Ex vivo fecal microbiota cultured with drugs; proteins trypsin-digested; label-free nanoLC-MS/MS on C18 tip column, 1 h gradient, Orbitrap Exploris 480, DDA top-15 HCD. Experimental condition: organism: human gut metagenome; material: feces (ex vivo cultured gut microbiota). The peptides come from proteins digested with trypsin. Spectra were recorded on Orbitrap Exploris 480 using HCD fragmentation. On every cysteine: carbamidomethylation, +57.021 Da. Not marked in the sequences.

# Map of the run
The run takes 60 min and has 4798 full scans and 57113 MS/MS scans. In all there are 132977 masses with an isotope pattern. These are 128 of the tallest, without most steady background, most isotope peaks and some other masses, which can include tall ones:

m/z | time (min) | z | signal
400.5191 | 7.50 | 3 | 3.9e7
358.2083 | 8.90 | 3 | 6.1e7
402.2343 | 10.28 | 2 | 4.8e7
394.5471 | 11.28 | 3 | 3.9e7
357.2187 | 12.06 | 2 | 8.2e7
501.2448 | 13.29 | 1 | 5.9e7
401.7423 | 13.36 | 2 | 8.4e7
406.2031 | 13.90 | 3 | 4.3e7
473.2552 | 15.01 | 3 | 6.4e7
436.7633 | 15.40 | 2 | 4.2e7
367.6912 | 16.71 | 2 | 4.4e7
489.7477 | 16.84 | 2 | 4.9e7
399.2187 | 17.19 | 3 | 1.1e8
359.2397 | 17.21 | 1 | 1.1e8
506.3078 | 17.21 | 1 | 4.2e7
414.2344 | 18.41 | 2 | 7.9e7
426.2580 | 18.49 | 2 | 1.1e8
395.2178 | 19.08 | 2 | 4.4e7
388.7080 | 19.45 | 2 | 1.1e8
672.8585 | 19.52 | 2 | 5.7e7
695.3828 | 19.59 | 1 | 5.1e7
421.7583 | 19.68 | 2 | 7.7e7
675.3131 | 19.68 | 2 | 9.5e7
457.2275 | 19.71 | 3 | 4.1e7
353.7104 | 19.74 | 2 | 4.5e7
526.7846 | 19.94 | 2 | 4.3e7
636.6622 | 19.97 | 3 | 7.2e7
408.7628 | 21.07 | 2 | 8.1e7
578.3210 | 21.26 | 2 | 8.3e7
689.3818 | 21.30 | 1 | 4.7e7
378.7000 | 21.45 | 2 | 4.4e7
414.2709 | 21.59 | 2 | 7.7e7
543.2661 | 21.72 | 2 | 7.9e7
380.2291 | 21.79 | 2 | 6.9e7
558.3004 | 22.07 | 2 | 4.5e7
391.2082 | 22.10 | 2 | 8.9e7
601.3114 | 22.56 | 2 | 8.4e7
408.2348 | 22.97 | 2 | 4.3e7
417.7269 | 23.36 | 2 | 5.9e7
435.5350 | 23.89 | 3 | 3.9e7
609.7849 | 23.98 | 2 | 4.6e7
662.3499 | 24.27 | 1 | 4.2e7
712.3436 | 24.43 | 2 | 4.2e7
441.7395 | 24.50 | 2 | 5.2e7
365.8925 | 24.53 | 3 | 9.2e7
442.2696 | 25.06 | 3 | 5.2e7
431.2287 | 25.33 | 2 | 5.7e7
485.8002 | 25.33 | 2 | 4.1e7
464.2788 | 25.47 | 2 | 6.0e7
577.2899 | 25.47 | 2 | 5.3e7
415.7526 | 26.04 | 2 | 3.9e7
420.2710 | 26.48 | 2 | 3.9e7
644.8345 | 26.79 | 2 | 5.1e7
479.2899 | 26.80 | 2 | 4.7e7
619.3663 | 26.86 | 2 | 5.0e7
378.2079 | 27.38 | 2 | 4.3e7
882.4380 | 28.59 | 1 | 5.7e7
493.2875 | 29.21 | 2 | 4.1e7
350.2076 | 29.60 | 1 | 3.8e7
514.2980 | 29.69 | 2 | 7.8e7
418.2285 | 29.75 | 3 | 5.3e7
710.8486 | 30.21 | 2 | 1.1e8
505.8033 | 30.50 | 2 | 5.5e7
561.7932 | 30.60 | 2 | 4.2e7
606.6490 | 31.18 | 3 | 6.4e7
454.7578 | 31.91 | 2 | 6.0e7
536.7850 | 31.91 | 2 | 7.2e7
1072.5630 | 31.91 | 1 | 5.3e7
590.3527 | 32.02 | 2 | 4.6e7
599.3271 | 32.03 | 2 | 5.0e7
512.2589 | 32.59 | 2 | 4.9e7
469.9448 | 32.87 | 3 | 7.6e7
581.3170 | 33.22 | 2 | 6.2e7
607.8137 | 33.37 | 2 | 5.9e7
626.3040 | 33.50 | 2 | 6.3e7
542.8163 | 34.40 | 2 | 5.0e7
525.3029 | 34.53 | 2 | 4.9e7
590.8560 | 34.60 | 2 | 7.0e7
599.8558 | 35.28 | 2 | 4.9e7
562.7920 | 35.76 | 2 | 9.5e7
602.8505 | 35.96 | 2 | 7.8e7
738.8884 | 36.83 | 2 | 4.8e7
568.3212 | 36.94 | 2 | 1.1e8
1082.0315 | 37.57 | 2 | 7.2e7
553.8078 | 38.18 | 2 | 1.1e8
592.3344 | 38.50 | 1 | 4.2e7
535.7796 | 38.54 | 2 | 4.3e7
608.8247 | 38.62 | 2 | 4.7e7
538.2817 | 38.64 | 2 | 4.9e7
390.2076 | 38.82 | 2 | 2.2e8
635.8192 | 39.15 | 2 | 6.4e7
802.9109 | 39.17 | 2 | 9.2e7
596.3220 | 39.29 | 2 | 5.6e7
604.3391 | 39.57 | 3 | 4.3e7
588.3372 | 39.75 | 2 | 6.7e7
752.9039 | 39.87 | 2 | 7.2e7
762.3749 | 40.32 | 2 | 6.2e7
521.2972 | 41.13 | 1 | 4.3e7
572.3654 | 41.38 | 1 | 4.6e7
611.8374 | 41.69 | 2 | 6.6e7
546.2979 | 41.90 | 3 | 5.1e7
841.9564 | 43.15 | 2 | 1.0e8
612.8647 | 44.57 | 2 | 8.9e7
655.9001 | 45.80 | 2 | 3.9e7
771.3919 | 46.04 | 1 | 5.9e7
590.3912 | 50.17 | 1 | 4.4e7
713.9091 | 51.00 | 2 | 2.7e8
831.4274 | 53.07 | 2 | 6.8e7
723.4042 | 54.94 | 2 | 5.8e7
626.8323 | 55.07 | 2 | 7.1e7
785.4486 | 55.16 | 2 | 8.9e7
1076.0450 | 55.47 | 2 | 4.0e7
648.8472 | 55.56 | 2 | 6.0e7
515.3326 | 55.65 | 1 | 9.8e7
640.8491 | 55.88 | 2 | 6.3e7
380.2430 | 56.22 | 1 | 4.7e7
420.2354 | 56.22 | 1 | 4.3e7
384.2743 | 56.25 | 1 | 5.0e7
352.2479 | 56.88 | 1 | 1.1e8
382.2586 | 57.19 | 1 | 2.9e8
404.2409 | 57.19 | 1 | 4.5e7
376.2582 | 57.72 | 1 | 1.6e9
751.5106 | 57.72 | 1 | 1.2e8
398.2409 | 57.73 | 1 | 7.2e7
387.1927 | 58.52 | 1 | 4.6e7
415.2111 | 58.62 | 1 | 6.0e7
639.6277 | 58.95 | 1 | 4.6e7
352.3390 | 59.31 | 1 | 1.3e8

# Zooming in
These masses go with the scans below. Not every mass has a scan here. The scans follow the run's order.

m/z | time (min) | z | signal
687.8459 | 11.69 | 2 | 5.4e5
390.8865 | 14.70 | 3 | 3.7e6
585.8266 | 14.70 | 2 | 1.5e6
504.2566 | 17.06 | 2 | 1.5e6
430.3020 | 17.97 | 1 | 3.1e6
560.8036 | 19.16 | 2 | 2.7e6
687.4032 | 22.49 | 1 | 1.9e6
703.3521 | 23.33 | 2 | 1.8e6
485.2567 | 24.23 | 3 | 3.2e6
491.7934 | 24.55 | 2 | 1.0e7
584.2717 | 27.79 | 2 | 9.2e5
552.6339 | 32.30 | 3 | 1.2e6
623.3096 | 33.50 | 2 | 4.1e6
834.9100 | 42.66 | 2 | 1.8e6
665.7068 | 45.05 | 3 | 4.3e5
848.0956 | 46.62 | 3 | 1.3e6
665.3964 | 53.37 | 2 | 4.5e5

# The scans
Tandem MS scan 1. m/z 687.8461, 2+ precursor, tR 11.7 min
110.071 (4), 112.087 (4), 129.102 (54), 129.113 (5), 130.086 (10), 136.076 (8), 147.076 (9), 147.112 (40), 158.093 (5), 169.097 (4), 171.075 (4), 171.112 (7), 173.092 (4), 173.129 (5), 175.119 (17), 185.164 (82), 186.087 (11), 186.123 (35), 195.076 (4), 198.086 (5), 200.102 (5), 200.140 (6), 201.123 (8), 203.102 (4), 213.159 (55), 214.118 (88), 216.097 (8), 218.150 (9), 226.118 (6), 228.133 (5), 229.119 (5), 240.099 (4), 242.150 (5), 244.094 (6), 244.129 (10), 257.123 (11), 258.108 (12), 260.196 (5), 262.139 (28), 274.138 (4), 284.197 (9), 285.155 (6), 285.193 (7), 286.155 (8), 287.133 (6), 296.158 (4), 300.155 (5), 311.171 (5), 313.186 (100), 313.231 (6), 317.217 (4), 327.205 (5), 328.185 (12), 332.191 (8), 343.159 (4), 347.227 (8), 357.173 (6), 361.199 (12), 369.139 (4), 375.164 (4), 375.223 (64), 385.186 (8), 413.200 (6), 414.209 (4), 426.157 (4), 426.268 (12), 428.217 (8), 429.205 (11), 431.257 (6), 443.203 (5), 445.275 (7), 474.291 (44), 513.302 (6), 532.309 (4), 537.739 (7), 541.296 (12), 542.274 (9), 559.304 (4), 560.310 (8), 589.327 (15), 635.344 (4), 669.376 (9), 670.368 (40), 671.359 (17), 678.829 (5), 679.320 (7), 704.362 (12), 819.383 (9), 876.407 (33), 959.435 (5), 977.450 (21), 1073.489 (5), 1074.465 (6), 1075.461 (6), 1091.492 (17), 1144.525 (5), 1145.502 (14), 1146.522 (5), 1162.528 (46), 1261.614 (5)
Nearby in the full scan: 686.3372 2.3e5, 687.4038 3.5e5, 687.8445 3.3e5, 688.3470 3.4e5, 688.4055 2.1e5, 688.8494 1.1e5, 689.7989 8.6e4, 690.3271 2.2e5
Assignments: 147.11 (y1 +K), 347.23 (y3 +TV), 532.31 (y5 +GQ), 589.33 (y6 +G), 704.36 (y7 +D), 819.38 (y8 +D), 876.41 (y9 +G), 977.45 (y10 +T), 1091.49 (y11 +N), 1162.53 (y12 +A), 1261.61 (y13 +V), 213.16 (b2 +IV), 284.20 (b3 +A), 129.10 (y1-H2O), 130.09 (y1-NH3), 959.44 (y10-H2O), 1073.49 (y11-H2O), 1074.47 (y11-NH3), 537.74 (y11-NH3++), 1144.53 (y12-H2O), 1145.50 (y12-NH3), 185.16 (a2), 678.83 (prec-H2O++), 285.16 (internal VAN), 287.13 (internal ANT), 1075.46 (y11-NH3 M+1)
Proposed peptides:
  IVANTGDDGGQTVK - firm, 99%

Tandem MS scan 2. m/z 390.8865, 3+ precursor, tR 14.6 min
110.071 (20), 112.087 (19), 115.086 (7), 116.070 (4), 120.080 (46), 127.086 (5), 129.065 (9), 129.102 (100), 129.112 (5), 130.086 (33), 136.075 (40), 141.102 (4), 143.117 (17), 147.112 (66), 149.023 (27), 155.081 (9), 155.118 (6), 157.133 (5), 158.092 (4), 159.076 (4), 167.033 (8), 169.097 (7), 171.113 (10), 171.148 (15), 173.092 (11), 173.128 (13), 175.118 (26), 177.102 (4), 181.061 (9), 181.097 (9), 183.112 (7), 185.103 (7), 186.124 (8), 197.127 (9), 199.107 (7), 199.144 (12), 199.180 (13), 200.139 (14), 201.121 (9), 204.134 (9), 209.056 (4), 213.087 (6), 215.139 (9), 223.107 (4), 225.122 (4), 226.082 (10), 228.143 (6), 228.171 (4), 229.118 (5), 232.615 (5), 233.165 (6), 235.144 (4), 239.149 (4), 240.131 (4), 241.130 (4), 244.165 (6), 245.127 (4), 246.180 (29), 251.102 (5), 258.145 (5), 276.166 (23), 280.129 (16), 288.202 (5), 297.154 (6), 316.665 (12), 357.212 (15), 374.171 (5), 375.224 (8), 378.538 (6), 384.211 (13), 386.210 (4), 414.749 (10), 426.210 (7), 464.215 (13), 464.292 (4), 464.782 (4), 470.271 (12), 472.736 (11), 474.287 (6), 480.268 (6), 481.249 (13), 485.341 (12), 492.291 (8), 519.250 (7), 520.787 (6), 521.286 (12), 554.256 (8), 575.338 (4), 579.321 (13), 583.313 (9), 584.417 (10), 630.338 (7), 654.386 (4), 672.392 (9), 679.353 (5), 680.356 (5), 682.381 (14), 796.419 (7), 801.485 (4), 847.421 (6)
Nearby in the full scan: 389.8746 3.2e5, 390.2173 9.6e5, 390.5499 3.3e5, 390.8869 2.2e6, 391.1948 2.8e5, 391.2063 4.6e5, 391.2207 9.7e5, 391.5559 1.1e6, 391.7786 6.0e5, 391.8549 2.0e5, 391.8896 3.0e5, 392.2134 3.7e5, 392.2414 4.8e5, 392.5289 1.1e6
Assignments: 147.11 (y1 +K), 246.18 (y2 +V), 375.22 (y3 +E), 474.29 (y4 +V), 575.34 (y5 +T), 672.39 (y6 +P), 414.75 (y7++ +R), 796.42 (b7), 129.10 (y1-H2O), 130.09 (y1-NH3), 228.17 (y2-H2O), 357.21 (y3-H2O), 654.39 (y6-H2O), 226.08 (b2-H2O), 481.25 (b4-H2O), 241.13 (b4-H2O++), 679.35 (b6-H2O), 112.09 (immonium R-NH3), 129.11 (immonium R)
Proposed peptides:
  ENVRPTVEVK - firm, 99%

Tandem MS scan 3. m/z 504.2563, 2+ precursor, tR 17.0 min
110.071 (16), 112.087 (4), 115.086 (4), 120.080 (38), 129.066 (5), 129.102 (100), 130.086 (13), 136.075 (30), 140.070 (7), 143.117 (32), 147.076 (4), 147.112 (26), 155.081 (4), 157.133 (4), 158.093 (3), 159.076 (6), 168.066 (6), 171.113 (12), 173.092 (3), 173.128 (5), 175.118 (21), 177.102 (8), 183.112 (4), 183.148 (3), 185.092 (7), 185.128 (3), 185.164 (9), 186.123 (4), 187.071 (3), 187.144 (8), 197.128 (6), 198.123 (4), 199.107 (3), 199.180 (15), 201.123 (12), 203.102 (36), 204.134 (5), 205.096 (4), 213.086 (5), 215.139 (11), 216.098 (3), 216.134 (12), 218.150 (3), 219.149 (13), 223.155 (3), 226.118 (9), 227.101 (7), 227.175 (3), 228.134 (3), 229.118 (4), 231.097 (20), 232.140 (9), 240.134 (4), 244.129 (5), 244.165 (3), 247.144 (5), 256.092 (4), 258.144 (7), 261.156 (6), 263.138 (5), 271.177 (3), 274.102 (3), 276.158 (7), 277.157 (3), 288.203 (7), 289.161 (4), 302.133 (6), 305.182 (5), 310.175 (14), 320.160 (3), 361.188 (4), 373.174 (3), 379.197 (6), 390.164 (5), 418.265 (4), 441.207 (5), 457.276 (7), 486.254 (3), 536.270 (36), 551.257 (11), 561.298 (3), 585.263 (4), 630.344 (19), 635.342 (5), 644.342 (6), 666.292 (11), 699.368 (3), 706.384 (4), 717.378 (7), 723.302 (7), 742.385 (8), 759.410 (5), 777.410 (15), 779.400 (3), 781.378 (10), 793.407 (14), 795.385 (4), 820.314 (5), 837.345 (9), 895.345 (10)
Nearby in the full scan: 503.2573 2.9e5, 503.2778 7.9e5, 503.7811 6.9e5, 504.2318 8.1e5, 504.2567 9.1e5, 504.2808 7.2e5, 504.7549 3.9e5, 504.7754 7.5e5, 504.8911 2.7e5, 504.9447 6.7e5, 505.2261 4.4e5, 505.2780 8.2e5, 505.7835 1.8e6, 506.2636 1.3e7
Assignments: 147.11 (y1 +K), 310.18 (y2 +Y), 536.27 (y4 +PE), 635.34 (y5 +V), 706.38 (y6 +A), 777.41 (y7 +A), 231.10 (b2 +TE), 302.13 (b3 +A), 373.17 (b4 +A), 129.10 (y1-H2O), 130.09 (y1-NH3), 759.41 (y7-H2O), 213.09 (b2-H2O), 203.10 (a2), 390.16 (internal PEY), 136.08 (immonium Y)
Proposed peptides:
  TEAAVPEYK - good, 85%
  something unlisted - speculative, 15%

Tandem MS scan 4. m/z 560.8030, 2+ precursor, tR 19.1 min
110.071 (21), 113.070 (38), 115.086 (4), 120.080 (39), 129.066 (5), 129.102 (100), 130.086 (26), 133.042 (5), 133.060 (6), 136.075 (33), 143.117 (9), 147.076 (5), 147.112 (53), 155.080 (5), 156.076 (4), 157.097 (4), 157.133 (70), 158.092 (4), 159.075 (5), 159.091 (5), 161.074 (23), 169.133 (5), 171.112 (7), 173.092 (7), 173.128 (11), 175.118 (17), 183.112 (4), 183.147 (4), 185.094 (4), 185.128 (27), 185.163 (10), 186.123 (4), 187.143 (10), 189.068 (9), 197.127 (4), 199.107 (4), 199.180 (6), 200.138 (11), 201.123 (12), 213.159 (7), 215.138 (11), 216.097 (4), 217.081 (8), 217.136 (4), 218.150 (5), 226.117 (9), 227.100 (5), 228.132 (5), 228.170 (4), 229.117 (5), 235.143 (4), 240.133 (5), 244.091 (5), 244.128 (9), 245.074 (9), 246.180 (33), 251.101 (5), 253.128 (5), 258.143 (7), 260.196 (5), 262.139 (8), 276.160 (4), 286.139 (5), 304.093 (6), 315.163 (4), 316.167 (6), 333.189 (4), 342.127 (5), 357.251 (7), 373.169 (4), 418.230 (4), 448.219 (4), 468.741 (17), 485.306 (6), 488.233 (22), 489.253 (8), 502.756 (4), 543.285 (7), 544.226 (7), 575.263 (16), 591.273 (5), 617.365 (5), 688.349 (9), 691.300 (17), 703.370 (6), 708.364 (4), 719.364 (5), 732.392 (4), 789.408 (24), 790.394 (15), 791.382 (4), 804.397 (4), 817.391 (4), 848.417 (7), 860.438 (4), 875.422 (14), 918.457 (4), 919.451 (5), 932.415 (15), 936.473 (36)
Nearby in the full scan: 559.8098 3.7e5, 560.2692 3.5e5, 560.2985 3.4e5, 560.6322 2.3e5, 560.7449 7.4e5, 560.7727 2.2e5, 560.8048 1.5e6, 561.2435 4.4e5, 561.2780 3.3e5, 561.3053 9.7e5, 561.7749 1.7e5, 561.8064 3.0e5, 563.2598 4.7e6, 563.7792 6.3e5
Assignments: 147.11 (y1 +K), 246.18 (y2 +V), 418.23 (y4 +GD), 617.37 (y6 +KA), 732.39 (y7 +D), 789.41 (y8 +G), 936.47 (y9 +F), 468.74 (y9++), 185.13 (b2 +AI), 703.37 (b7), 875.42 (b9 +GD), 129.10 (y1-H2O), 130.09 (y1-NH3), 228.17 (y2-H2O), 918.46 (y9-H2O), 919.45 (y9-NH3), 157.13 (a2), 244.09 (internal AGD), 315.16 (internal DKA), 448.22 (internal FGDK), 120.08 (immonium F)
Proposed peptides:
  AIFGDKAGDVK - good, 95%

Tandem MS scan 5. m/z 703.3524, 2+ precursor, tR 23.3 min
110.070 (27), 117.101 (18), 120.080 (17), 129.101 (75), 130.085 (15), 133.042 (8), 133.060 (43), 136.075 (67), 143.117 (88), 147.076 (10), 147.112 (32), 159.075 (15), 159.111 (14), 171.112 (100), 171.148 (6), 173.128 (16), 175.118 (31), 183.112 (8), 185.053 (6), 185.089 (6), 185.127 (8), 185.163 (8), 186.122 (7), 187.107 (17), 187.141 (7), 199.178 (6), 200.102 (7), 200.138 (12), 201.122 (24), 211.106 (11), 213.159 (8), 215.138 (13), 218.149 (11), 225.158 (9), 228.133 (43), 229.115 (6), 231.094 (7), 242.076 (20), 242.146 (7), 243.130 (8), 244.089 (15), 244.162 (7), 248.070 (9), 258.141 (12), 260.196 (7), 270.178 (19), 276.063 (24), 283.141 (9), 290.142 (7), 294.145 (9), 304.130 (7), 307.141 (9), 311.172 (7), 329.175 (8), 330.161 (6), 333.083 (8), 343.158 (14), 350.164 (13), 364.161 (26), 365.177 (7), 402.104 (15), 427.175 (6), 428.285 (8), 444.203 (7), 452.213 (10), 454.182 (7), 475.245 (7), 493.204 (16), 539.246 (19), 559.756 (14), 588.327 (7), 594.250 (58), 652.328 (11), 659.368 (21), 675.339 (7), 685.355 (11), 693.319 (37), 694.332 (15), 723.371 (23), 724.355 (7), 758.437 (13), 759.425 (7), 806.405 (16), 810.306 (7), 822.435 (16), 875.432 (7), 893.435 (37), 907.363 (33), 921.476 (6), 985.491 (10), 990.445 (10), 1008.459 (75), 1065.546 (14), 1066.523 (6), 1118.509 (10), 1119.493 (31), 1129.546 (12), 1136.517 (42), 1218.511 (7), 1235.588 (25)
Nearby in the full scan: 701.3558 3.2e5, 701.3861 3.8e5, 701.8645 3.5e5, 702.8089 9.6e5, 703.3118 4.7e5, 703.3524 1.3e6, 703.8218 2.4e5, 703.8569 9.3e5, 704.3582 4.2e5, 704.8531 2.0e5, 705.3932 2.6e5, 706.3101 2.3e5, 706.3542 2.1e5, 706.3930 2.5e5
Assignments: 147.11 (y1 +K), 307.14 (y2 +C), 364.16 (y3 +G), 493.20 (y4 +E), 594.25 (y5 +T), 693.32 (y6 +V), 806.41 (y7 +L), 893.44 (y8 +S), 1008.46 (y9 +D), 1136.52 (y10 +Q), 1235.59 (y11 +V), 171.11 (b2 +AV), 270.18 (b3 +V), 129.10 (y1-H2O), 130.09 (y1-NH3), 990.45 (y9-H2O), 1118.51 (y10-H2O), 1119.49 (y10-NH3), 559.76 (y10-H2O++), 143.12 (a2), 330.16 (internal VTE), 343.16 (internal VQD), 444.20 (internal QDSL), 133.04 (immonium C(cam))
Proposed peptides:
  AVVQDSLVTEGCK - firm, 99%

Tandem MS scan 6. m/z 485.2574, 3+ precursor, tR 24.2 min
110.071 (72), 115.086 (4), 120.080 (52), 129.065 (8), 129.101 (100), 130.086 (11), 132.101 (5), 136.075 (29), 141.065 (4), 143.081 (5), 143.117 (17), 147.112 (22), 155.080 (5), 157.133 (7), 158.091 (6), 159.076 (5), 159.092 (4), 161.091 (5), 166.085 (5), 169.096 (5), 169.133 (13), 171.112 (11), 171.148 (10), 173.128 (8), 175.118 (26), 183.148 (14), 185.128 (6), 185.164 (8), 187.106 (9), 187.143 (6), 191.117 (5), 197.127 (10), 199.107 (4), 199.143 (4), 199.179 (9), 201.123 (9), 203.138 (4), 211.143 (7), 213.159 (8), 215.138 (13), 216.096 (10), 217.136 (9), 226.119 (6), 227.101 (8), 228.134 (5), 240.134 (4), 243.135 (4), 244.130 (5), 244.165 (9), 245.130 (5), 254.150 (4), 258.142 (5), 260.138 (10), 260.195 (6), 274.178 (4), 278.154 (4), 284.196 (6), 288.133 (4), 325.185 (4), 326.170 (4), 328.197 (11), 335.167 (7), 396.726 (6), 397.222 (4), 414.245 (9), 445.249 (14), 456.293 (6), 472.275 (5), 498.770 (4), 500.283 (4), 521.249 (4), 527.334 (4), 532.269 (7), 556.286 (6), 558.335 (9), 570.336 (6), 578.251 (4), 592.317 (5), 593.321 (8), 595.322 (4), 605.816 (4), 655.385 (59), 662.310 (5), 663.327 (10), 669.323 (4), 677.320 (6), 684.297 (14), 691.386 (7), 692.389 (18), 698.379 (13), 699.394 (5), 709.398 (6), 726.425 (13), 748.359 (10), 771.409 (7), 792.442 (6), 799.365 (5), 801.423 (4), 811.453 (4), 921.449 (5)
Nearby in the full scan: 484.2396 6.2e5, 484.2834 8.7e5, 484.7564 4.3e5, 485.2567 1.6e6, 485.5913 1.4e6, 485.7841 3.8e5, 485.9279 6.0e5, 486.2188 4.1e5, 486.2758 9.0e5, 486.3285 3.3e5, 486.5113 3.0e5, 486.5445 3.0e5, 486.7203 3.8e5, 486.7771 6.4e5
Assignments: 175.12 (y1 +R), 445.25 (y4 +NVG), 558.34 (y5 +I), 655.39 (y6 +P), 328.20 (y6++), 792.44 (y7 +H), 396.73 (y7++), 498.77 (y9++ +GF), 556.29 (y10++ +D), 605.82 (y11++ +V), 663.33 (y12++ +D), 244.13 (b2 +KD), 662.31 (b6), 799.37 (b7 +H), 158.09 (y1-NH3), 226.12 (b2-H2O), 227.10 (b2-NH3), 325.19 (b3-H2O), 326.17 (b3-NH3), 110.07 (immonium H), 120.08 (immonium F)
Proposed peptides:
  KDVDGFHPINVGR - firm, 99%

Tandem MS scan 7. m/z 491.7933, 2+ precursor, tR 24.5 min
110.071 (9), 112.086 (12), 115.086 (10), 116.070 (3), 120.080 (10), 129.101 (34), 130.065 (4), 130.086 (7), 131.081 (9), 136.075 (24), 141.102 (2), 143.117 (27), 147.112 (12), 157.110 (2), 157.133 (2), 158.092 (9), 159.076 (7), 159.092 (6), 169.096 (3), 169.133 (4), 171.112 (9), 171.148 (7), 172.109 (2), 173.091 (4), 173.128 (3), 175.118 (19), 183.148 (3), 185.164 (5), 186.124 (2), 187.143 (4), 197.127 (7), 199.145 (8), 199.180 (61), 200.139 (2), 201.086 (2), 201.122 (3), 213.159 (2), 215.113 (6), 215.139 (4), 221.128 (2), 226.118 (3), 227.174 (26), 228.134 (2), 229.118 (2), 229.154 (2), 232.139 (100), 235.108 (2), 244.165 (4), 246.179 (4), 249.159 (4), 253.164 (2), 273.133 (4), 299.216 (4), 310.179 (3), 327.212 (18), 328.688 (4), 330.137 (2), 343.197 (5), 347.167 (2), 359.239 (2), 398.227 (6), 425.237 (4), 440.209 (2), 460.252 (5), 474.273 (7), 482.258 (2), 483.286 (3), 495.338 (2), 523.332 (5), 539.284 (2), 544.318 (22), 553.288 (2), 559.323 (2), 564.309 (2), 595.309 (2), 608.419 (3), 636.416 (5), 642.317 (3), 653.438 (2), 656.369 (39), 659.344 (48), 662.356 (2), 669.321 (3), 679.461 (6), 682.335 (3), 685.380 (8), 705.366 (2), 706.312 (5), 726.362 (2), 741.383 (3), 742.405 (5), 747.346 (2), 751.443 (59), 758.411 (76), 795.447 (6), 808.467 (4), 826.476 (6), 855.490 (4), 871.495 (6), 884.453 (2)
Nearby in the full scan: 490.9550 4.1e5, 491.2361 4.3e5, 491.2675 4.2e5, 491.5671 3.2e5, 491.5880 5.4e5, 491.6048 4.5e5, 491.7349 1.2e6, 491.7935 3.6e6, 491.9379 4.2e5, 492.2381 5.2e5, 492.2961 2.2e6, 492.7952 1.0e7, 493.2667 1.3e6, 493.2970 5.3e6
Assignments: 175.12 (y1 +R), 232.14 (y2 +G), 347.17 (y3 +D), 460.25 (y4 +I), 559.32 (y5 +V), 656.37 (y6 +P), 328.69 (y6++), 171.11 (b2 +GI), 327.21 (b3 +R), 523.33 (b5 +PV), 636.42 (b6 +I), 751.44 (b7 +D), 808.47 (b8 +G), 158.09 (y1-NH3), 215.11 (y2-NH3), 330.14 (y3-NH3), 795.45 (y7-NH3), 398.23 (y7-NH3++), 253.16 (b5-H2O++), 143.12 (a2), 299.22 (a3), 495.34 (a5), 608.42 (a6), 425.24 (internal PVID), 482.26 (internal PVIDG), 112.09 (immonium R-NH3)
Proposed peptides:
  GIRPVIDGR - firm, 99%

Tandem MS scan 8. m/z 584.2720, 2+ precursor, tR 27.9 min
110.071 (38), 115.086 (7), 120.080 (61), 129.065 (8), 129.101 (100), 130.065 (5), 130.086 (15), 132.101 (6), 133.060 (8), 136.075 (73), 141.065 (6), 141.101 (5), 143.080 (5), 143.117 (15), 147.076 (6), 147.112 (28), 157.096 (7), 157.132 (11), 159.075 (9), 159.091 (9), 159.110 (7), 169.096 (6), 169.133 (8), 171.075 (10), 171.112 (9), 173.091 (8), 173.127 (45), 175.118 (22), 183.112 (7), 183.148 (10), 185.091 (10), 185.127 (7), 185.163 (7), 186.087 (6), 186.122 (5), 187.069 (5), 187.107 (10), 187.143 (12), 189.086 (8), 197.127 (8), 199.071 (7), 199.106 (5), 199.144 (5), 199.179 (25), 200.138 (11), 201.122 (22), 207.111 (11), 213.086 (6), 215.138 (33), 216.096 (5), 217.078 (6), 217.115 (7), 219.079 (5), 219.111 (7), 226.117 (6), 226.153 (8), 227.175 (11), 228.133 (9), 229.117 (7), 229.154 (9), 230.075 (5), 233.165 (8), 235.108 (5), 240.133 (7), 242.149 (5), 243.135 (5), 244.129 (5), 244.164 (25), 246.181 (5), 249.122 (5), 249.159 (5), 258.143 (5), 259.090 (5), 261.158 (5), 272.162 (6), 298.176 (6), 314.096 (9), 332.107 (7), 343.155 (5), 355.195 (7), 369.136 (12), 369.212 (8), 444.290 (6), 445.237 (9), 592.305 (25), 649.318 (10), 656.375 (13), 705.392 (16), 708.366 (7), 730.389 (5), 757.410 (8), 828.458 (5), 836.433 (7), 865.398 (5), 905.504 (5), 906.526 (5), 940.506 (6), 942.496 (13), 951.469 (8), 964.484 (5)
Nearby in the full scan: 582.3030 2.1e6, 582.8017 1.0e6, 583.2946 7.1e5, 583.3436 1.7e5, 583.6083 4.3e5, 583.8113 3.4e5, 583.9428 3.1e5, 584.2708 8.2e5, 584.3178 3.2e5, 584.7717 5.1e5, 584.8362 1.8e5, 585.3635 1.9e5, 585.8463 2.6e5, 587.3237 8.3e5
Assignments: 147.11 (y1 +K), 244.16 (y2 +P), 445.24 (y4 +SN), 592.31 (y5 +F), 705.39 (y6 +L), 836.43 (y7 +M), 217.08 (b2 +ES), 332.11 (b3 +D), 129.10 (y1-H2O), 130.09 (y1-NH3), 226.15 (y2-H2O), 199.07 (b2-H2O), 314.10 (b3-H2O), 189.09 (a2), 120.08 (immonium F)
Proposed peptides:
  ESDMLFSNPK - tentative, 50%
  ESDMIFSNPK - tentative, 50%
These differ only by I and L, which have the same mass.

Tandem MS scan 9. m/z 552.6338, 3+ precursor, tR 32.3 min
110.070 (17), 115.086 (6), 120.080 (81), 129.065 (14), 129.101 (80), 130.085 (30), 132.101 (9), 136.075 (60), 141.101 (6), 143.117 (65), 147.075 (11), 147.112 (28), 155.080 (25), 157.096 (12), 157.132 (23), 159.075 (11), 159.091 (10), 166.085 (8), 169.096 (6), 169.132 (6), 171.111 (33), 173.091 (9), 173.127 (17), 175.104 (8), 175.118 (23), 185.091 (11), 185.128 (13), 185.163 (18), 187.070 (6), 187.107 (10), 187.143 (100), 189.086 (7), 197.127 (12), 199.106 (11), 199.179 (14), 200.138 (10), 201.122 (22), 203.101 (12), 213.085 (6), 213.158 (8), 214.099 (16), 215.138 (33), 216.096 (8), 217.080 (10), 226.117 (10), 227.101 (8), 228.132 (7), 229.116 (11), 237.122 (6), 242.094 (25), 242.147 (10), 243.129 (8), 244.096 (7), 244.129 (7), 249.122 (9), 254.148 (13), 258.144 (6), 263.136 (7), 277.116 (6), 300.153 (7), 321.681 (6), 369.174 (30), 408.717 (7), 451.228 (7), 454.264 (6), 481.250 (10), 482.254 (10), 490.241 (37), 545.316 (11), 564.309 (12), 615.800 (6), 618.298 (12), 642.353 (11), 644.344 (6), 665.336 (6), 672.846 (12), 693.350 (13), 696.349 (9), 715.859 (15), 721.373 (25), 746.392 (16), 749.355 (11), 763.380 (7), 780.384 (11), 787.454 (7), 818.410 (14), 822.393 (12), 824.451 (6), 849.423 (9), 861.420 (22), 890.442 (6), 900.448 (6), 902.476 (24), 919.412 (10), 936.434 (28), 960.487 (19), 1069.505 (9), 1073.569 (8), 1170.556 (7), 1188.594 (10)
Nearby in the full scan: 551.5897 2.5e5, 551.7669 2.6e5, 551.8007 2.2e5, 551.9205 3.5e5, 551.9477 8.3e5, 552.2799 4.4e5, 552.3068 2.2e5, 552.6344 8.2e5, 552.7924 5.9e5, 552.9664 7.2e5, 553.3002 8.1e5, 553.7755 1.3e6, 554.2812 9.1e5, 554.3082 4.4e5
Assignments: 175.12 (y1 +R), 490.24 (y4 +PSM), 618.30 (y5 +Q), 746.39 (y6 +K), 861.42 (y7 +D), 960.49 (y8 +V), 1073.57 (y9 +I), 1188.59 (y10 +D), 672.85 (y12++ +GV), 721.37 (y13++ +P), 481.25 (y13+++), 215.14 (b2 +TL), 197.13 (b2-H2O), 187.14 (a2), 254.15 (internal PGV), 369.17 (internal PGVD), 482.25 (internal PGVDI)
Proposed peptides:
  TLPGVDIVDKQPSMR - firm, 99%

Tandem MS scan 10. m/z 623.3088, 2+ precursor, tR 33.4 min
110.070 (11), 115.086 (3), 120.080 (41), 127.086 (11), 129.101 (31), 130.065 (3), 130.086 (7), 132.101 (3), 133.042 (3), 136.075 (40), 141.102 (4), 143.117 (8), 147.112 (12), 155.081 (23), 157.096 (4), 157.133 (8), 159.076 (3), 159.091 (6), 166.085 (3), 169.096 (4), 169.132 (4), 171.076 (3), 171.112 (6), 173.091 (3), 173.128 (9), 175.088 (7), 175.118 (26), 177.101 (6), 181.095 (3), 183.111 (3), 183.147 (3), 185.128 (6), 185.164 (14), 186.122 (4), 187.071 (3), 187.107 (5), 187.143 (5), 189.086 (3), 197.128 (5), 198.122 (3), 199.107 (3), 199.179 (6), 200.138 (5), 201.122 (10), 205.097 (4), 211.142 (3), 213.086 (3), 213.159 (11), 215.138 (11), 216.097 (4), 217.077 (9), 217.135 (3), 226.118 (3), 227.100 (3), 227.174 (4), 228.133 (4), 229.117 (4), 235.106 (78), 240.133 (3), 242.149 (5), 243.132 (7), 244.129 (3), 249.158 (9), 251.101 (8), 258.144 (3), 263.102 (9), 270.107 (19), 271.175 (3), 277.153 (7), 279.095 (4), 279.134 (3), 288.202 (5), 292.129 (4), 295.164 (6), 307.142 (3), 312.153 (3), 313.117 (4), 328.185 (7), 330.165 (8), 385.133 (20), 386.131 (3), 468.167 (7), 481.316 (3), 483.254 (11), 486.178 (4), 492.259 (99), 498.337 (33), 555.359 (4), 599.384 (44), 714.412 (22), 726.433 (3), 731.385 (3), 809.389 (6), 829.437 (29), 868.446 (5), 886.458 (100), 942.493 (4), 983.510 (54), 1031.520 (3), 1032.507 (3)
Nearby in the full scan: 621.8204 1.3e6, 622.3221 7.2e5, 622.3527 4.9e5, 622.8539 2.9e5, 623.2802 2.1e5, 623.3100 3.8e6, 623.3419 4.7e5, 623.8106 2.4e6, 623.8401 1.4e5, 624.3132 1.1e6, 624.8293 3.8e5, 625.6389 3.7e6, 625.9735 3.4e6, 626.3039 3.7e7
Assignments: 175.12 (y1 +R), 288.20 (y2 +I), 498.34 (y4 +PI), 599.38 (y5 +T), 714.41 (y6 +D), 829.44 (y7 +D), 886.46 (y8 +G), 983.51 (y9 +P), 492.26 (y9++), 263.10 (b2 +DF), 271.18 (y2-NH3), 481.32 (y4-NH3), 868.45 (y8-H2O), 483.25 (y9-H2O++), 235.11 (a2), 127.09 (internal PG-CO), 155.08 (internal PG), 171.11 (internal TP-CO), 181.10 (internal TP-H2O), 183.15 (internal PI-CO), 199.11 (internal TP), 199.18 (internal II-CO), 211.14 (internal PI), 227.17 (internal II), 270.11 (internal PGD), 385.13 (internal PGDD), 486.18 (internal PGDDT), 120.08 (immonium F)
Proposed peptides:
  DFPGDDTPIIR - firm, 99%

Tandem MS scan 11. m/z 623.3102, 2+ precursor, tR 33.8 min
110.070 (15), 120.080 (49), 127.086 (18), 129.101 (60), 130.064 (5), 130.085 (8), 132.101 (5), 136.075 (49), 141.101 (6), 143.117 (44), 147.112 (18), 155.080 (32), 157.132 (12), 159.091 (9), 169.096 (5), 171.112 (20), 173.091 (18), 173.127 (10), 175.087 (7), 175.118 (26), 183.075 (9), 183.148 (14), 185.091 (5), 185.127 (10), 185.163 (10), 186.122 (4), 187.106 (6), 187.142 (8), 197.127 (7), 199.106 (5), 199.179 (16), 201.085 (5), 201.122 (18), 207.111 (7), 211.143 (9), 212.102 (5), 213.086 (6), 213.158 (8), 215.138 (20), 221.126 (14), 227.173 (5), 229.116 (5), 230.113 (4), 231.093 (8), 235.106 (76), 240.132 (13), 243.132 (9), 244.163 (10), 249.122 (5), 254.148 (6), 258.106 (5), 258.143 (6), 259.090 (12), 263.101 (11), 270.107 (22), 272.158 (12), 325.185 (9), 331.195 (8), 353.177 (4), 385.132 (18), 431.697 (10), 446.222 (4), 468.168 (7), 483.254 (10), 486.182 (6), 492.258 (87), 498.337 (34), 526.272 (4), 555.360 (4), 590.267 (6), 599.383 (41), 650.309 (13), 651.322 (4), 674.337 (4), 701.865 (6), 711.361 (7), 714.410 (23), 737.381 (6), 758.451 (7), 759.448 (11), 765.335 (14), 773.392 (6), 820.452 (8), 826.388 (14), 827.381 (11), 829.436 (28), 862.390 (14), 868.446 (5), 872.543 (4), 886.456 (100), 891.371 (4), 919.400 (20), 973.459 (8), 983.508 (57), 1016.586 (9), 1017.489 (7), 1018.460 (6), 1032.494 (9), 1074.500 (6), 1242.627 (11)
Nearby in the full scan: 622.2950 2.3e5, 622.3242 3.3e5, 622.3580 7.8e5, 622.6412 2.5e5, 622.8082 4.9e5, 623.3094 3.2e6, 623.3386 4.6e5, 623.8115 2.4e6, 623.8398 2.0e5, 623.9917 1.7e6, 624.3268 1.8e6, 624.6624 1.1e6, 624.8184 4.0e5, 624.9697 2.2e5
The same precursor as scan 10 and at about the same time. Recurring here: scan 10's y1, y4, y5, y6, y7, y8, y9 and y9++.
Assignments: 175.12 (y1 +R), 498.34 (y4 +PII), 599.38 (y5 +T), 714.41 (y6 +D), 829.44 (y7 +D), 886.46 (y8 +G), 983.51 (y9 +P), 492.26 (y9++), 263.10 (b2 +DF), 868.45 (y8-H2O), 483.25 (y9-H2O++), 235.11 (a2), 270.11 (internal PGD), 385.13 (internal PGDD), 486.18 (internal PGDDT), 120.08 (immonium F)
Proposed peptides:
  DFPGDDTPIIR - firm, 99%

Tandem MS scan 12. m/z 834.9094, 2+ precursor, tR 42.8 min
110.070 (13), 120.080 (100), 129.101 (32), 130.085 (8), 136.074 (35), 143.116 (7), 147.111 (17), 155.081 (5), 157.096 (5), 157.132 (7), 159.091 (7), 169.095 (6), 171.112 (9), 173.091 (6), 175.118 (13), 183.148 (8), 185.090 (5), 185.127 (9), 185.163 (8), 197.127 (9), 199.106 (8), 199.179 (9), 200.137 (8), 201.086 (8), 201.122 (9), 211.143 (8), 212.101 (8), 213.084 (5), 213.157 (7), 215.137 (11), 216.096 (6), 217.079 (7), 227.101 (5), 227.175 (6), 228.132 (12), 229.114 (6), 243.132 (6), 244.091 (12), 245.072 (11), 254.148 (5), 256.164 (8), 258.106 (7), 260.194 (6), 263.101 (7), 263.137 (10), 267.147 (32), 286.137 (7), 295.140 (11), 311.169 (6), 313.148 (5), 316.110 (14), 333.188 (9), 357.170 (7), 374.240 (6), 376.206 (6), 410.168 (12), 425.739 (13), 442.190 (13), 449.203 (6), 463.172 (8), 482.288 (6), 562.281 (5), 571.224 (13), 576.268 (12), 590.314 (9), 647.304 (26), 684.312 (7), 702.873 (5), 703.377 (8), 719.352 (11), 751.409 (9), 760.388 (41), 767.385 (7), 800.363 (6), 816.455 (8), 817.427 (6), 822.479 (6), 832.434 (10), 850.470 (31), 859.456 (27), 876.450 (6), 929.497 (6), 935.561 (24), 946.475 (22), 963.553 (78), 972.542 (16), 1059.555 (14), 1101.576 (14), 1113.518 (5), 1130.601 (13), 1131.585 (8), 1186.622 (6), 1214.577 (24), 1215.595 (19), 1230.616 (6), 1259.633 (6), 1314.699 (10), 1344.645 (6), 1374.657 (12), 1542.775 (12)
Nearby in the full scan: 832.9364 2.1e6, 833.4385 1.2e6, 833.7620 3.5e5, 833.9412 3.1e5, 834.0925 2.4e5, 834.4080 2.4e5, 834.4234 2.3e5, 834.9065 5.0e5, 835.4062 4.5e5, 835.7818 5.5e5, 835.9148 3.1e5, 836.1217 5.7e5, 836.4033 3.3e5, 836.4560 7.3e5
Assignments: 147.11 (y1 +K), 946.48 (y8), 1059.56 (y9 +I), 1130.60 (y10 +A), 1259.63 (y11 +E), 1374.66 (y12 +D), 295.14 (b2 +FF), 410.17 (b3 +D), 129.10 (y1-H2O), 130.09 (y1-NH3), 267.15 (a2), 316.11 (internal DEA), 120.08 (immonium F)
Proposed peptides:
  FFDEAIQLETDNVK - good, 90%

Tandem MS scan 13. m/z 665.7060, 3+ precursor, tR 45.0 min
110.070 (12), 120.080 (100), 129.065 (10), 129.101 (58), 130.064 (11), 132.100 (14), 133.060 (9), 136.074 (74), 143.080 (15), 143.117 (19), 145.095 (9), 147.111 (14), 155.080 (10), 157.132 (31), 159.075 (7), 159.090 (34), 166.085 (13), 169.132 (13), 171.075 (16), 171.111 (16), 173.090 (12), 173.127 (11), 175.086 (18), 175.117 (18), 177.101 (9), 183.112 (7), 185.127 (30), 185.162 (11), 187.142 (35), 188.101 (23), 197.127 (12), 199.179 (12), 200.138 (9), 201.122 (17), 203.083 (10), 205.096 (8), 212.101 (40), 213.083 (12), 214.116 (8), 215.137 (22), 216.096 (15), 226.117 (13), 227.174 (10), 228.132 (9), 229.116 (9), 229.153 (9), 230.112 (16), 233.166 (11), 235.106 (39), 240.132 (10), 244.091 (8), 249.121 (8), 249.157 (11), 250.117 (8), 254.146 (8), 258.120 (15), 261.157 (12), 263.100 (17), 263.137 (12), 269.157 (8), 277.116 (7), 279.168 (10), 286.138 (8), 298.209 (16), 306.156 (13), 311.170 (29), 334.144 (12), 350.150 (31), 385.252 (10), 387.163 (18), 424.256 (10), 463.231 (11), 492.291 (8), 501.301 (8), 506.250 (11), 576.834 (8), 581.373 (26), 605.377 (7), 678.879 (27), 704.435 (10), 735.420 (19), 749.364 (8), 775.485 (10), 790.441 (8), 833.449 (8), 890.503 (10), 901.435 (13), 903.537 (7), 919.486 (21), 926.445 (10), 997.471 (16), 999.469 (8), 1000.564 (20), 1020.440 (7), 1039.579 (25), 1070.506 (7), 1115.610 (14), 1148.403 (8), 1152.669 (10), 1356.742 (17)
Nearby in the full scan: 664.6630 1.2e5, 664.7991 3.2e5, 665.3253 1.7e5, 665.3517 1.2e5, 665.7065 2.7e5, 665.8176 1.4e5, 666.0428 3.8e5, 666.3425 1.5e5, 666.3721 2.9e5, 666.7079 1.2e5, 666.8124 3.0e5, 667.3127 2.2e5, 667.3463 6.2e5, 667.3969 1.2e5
Assignments: 175.12 (y1 +R), 385.25 (y3 +PL), 581.37 (y5 +PV), 1039.58 (y10), 1152.67 (y11 +L), 576.83 (y11++), 1356.74 (y13 +GF), 678.88 (y13++), 735.42 (y14++ +I), 890.50 (y17++ +PNV), 216.10 (b2 +NT), 188.10 (a2), 120.08 (immonium F)
Proposed peptides:
  NTPNVIGFLGGSEKPVPLR - good, 90%

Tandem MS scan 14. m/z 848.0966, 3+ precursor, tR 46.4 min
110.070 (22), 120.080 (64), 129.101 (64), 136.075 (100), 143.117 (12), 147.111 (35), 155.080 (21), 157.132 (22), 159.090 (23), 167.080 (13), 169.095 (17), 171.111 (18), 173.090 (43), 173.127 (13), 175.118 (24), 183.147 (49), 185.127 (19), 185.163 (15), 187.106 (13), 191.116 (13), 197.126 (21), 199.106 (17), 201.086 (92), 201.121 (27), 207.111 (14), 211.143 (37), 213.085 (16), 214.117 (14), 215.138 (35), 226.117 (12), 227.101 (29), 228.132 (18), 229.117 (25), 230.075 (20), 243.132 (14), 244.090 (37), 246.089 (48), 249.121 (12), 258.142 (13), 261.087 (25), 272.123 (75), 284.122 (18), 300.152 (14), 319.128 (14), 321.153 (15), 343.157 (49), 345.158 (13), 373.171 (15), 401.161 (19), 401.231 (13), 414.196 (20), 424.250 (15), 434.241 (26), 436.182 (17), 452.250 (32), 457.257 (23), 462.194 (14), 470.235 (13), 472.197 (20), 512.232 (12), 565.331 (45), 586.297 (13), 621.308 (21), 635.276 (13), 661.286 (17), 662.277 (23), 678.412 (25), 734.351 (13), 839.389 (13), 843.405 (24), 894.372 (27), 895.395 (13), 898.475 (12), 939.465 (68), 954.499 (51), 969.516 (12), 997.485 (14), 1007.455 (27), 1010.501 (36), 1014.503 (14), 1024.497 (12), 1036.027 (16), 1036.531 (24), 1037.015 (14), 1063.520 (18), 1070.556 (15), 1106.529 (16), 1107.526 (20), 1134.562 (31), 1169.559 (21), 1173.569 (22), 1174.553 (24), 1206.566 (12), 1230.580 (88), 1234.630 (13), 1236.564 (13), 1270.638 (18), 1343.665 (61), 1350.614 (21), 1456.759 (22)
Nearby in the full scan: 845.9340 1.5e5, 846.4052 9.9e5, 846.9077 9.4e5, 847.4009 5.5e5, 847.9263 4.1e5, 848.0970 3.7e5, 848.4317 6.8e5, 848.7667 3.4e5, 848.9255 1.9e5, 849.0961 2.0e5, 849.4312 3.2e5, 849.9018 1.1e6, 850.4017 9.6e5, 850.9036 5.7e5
Assignments: 147.11 (y1 +K), 939.47 (y8), 470.24 (y8++), 1010.50 (y9 +A), 1173.57 (y10 +Y), 1230.58 (y11 +G), 1343.67 (y12 +I), 1456.76 (y13 +I), 954.50 (y18++), 1036.03 (y19++ +Y), 201.09 (b2 +AE), 272.12 (b3 +A), 401.16 (b4 +E), 472.20 (b5 +A), 129.10 (y1-H2O), 173.09 (a2), 373.17 (a4), 452.25 (internal PGPSL), 565.33 (internal PGPSLI), 110.07 (immonium H), 136.08 (immonium Y), 1036.53 (y19++ M+1)
Proposed peptides:
  AEAEAYPGPSLIIGYAPCELHGVK - firm, 99%

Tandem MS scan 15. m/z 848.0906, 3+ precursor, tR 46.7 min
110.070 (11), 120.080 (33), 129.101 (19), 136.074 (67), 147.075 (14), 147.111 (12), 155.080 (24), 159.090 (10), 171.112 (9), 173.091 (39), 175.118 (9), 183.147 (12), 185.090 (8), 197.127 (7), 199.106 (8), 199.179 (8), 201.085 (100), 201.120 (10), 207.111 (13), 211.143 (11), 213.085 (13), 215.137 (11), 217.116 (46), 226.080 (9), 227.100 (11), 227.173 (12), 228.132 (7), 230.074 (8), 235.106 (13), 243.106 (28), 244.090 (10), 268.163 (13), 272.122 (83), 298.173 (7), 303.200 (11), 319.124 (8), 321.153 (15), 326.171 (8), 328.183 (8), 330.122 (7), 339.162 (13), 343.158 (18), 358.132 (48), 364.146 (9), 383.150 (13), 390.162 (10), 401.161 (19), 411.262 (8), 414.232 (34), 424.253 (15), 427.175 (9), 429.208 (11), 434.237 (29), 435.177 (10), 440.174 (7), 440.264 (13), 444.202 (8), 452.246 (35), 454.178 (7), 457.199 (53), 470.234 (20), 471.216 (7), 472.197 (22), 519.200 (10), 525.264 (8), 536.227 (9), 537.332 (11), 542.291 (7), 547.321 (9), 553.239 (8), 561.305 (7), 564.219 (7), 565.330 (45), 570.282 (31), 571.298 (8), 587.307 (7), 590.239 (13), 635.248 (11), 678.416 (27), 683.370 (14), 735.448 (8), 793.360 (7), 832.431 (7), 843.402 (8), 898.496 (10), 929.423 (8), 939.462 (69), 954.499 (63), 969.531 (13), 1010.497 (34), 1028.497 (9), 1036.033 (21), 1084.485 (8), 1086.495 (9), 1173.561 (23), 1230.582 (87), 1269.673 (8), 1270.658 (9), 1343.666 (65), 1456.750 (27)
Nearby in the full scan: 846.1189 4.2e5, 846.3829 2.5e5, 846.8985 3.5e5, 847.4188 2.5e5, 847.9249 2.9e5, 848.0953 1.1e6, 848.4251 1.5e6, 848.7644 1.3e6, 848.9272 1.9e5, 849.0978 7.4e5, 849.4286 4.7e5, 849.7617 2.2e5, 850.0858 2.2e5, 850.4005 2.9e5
The same precursor as scan 14 and at about the same time. The peaks in common include that scan's y8++, y9, y10, y11, y12, y13, y18++ and y19++.
Assignments: 147.11 (y1 +K), 303.20 (y3 +GV), 939.46 (y8), 470.23 (y8++), 1010.50 (y9 +A), 1173.56 (y10 +Y), 1230.58 (y11 +G), 1343.67 (y12 +I), 1456.75 (y13 +I), 954.50 (y18++), 1036.03 (y19++ +Y), 201.09 (b2 +AE), 272.12 (b3 +A), 401.16 (b4 +E), 472.20 (b5 +A), 1086.50 (b11), 129.10 (y1-H2O), 383.15 (b4-H2O), 173.09 (a2), 444.20 (a5), 155.08 (internal PG), 171.11 (internal IG), 185.09 (internal PS), 199.18 (internal LI-CO), 201.12 (internal SL), 207.11 (internal AY-CO), 227.17 (internal LI), 235.11 (internal AY), 298.17 (internal PSL), 339.16 (internal PGPS), 364.15 (internal EAY), 452.25 (internal PGPSL), 565.33 (internal PGPSLI), 110.07 (immonium H), 136.07 (immonium Y)
Proposed peptides:
  AEAEAYPGPSLIIGYAPCELHGVK - firm, 99%

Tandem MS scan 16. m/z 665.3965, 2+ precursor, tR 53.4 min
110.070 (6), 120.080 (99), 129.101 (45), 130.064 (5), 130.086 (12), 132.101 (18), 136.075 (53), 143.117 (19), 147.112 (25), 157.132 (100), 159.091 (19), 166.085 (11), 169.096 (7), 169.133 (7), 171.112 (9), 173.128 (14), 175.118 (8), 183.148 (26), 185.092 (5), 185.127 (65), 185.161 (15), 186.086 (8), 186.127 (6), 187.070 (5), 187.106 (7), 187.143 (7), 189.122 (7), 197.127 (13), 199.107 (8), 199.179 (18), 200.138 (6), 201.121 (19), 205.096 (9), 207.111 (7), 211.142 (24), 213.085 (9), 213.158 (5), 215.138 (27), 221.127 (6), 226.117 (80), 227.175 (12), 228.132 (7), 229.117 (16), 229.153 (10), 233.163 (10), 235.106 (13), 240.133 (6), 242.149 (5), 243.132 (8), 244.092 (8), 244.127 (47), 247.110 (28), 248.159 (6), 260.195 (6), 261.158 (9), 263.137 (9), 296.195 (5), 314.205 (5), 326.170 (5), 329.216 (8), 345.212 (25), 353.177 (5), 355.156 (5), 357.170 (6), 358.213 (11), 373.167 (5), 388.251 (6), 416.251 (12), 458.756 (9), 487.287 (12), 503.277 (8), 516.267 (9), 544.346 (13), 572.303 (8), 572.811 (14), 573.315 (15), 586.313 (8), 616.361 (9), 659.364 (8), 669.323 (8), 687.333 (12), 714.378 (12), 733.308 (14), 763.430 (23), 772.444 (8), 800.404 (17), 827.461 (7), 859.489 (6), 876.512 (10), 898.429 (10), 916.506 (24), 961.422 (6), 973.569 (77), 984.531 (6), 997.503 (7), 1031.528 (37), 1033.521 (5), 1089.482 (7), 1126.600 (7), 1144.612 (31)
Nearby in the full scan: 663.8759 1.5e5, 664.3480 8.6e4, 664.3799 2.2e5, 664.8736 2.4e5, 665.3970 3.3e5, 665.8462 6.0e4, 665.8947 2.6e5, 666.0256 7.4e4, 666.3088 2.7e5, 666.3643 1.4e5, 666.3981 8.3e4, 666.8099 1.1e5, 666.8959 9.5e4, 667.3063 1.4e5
Assignments: 147.11 (y1 +K), 260.20 (y2 +I), 388.25 (y3 +Q), 503.28 (y4 +D), 616.36 (y5 +I), 763.43 (y6 +F), 876.51 (y7 +L), 973.57 (y8 +P), 487.29 (y8++), 244.13 (b3 +GSV), 129.10 (y1-H2O), 130.09 (y1-NH3), 859.49 (y7-NH3), 226.12 (b3-H2O), 358.21 (internal PLF), 714.38 (internal PLFIDQ), 120.08 (immonium F)
Proposed peptides:
  GSVIPLFIDQIK - firm, 99%

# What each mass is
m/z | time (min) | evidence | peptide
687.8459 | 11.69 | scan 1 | IVANTGDDGGQTVK
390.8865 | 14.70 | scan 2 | ENVRPTVEVK
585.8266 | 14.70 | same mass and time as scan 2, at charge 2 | ENVRPTVEVK
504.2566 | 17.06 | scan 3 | TEAAVPEYK
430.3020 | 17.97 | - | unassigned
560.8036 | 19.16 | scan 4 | AIFGDKAGDVK
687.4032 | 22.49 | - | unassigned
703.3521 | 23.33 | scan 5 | AVVQDSLVTEGCK
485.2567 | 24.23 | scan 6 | KDVDGFHPINVGR
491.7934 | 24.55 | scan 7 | GIRPVIDGR
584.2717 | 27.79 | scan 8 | ESDMLFSNPK (I or L uncertain)
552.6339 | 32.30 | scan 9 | TLPGVDIVDKQPSMR
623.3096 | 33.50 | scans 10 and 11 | DFPGDDTPIIR
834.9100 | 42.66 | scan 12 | FFDEAIQLETDNVK
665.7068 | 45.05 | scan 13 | NTPNVIGFLGGSEKPVPLR
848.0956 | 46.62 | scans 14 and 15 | AEAEAYPGPSLIIGYAPCELHGVK
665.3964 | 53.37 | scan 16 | GSVIPLFIDQIK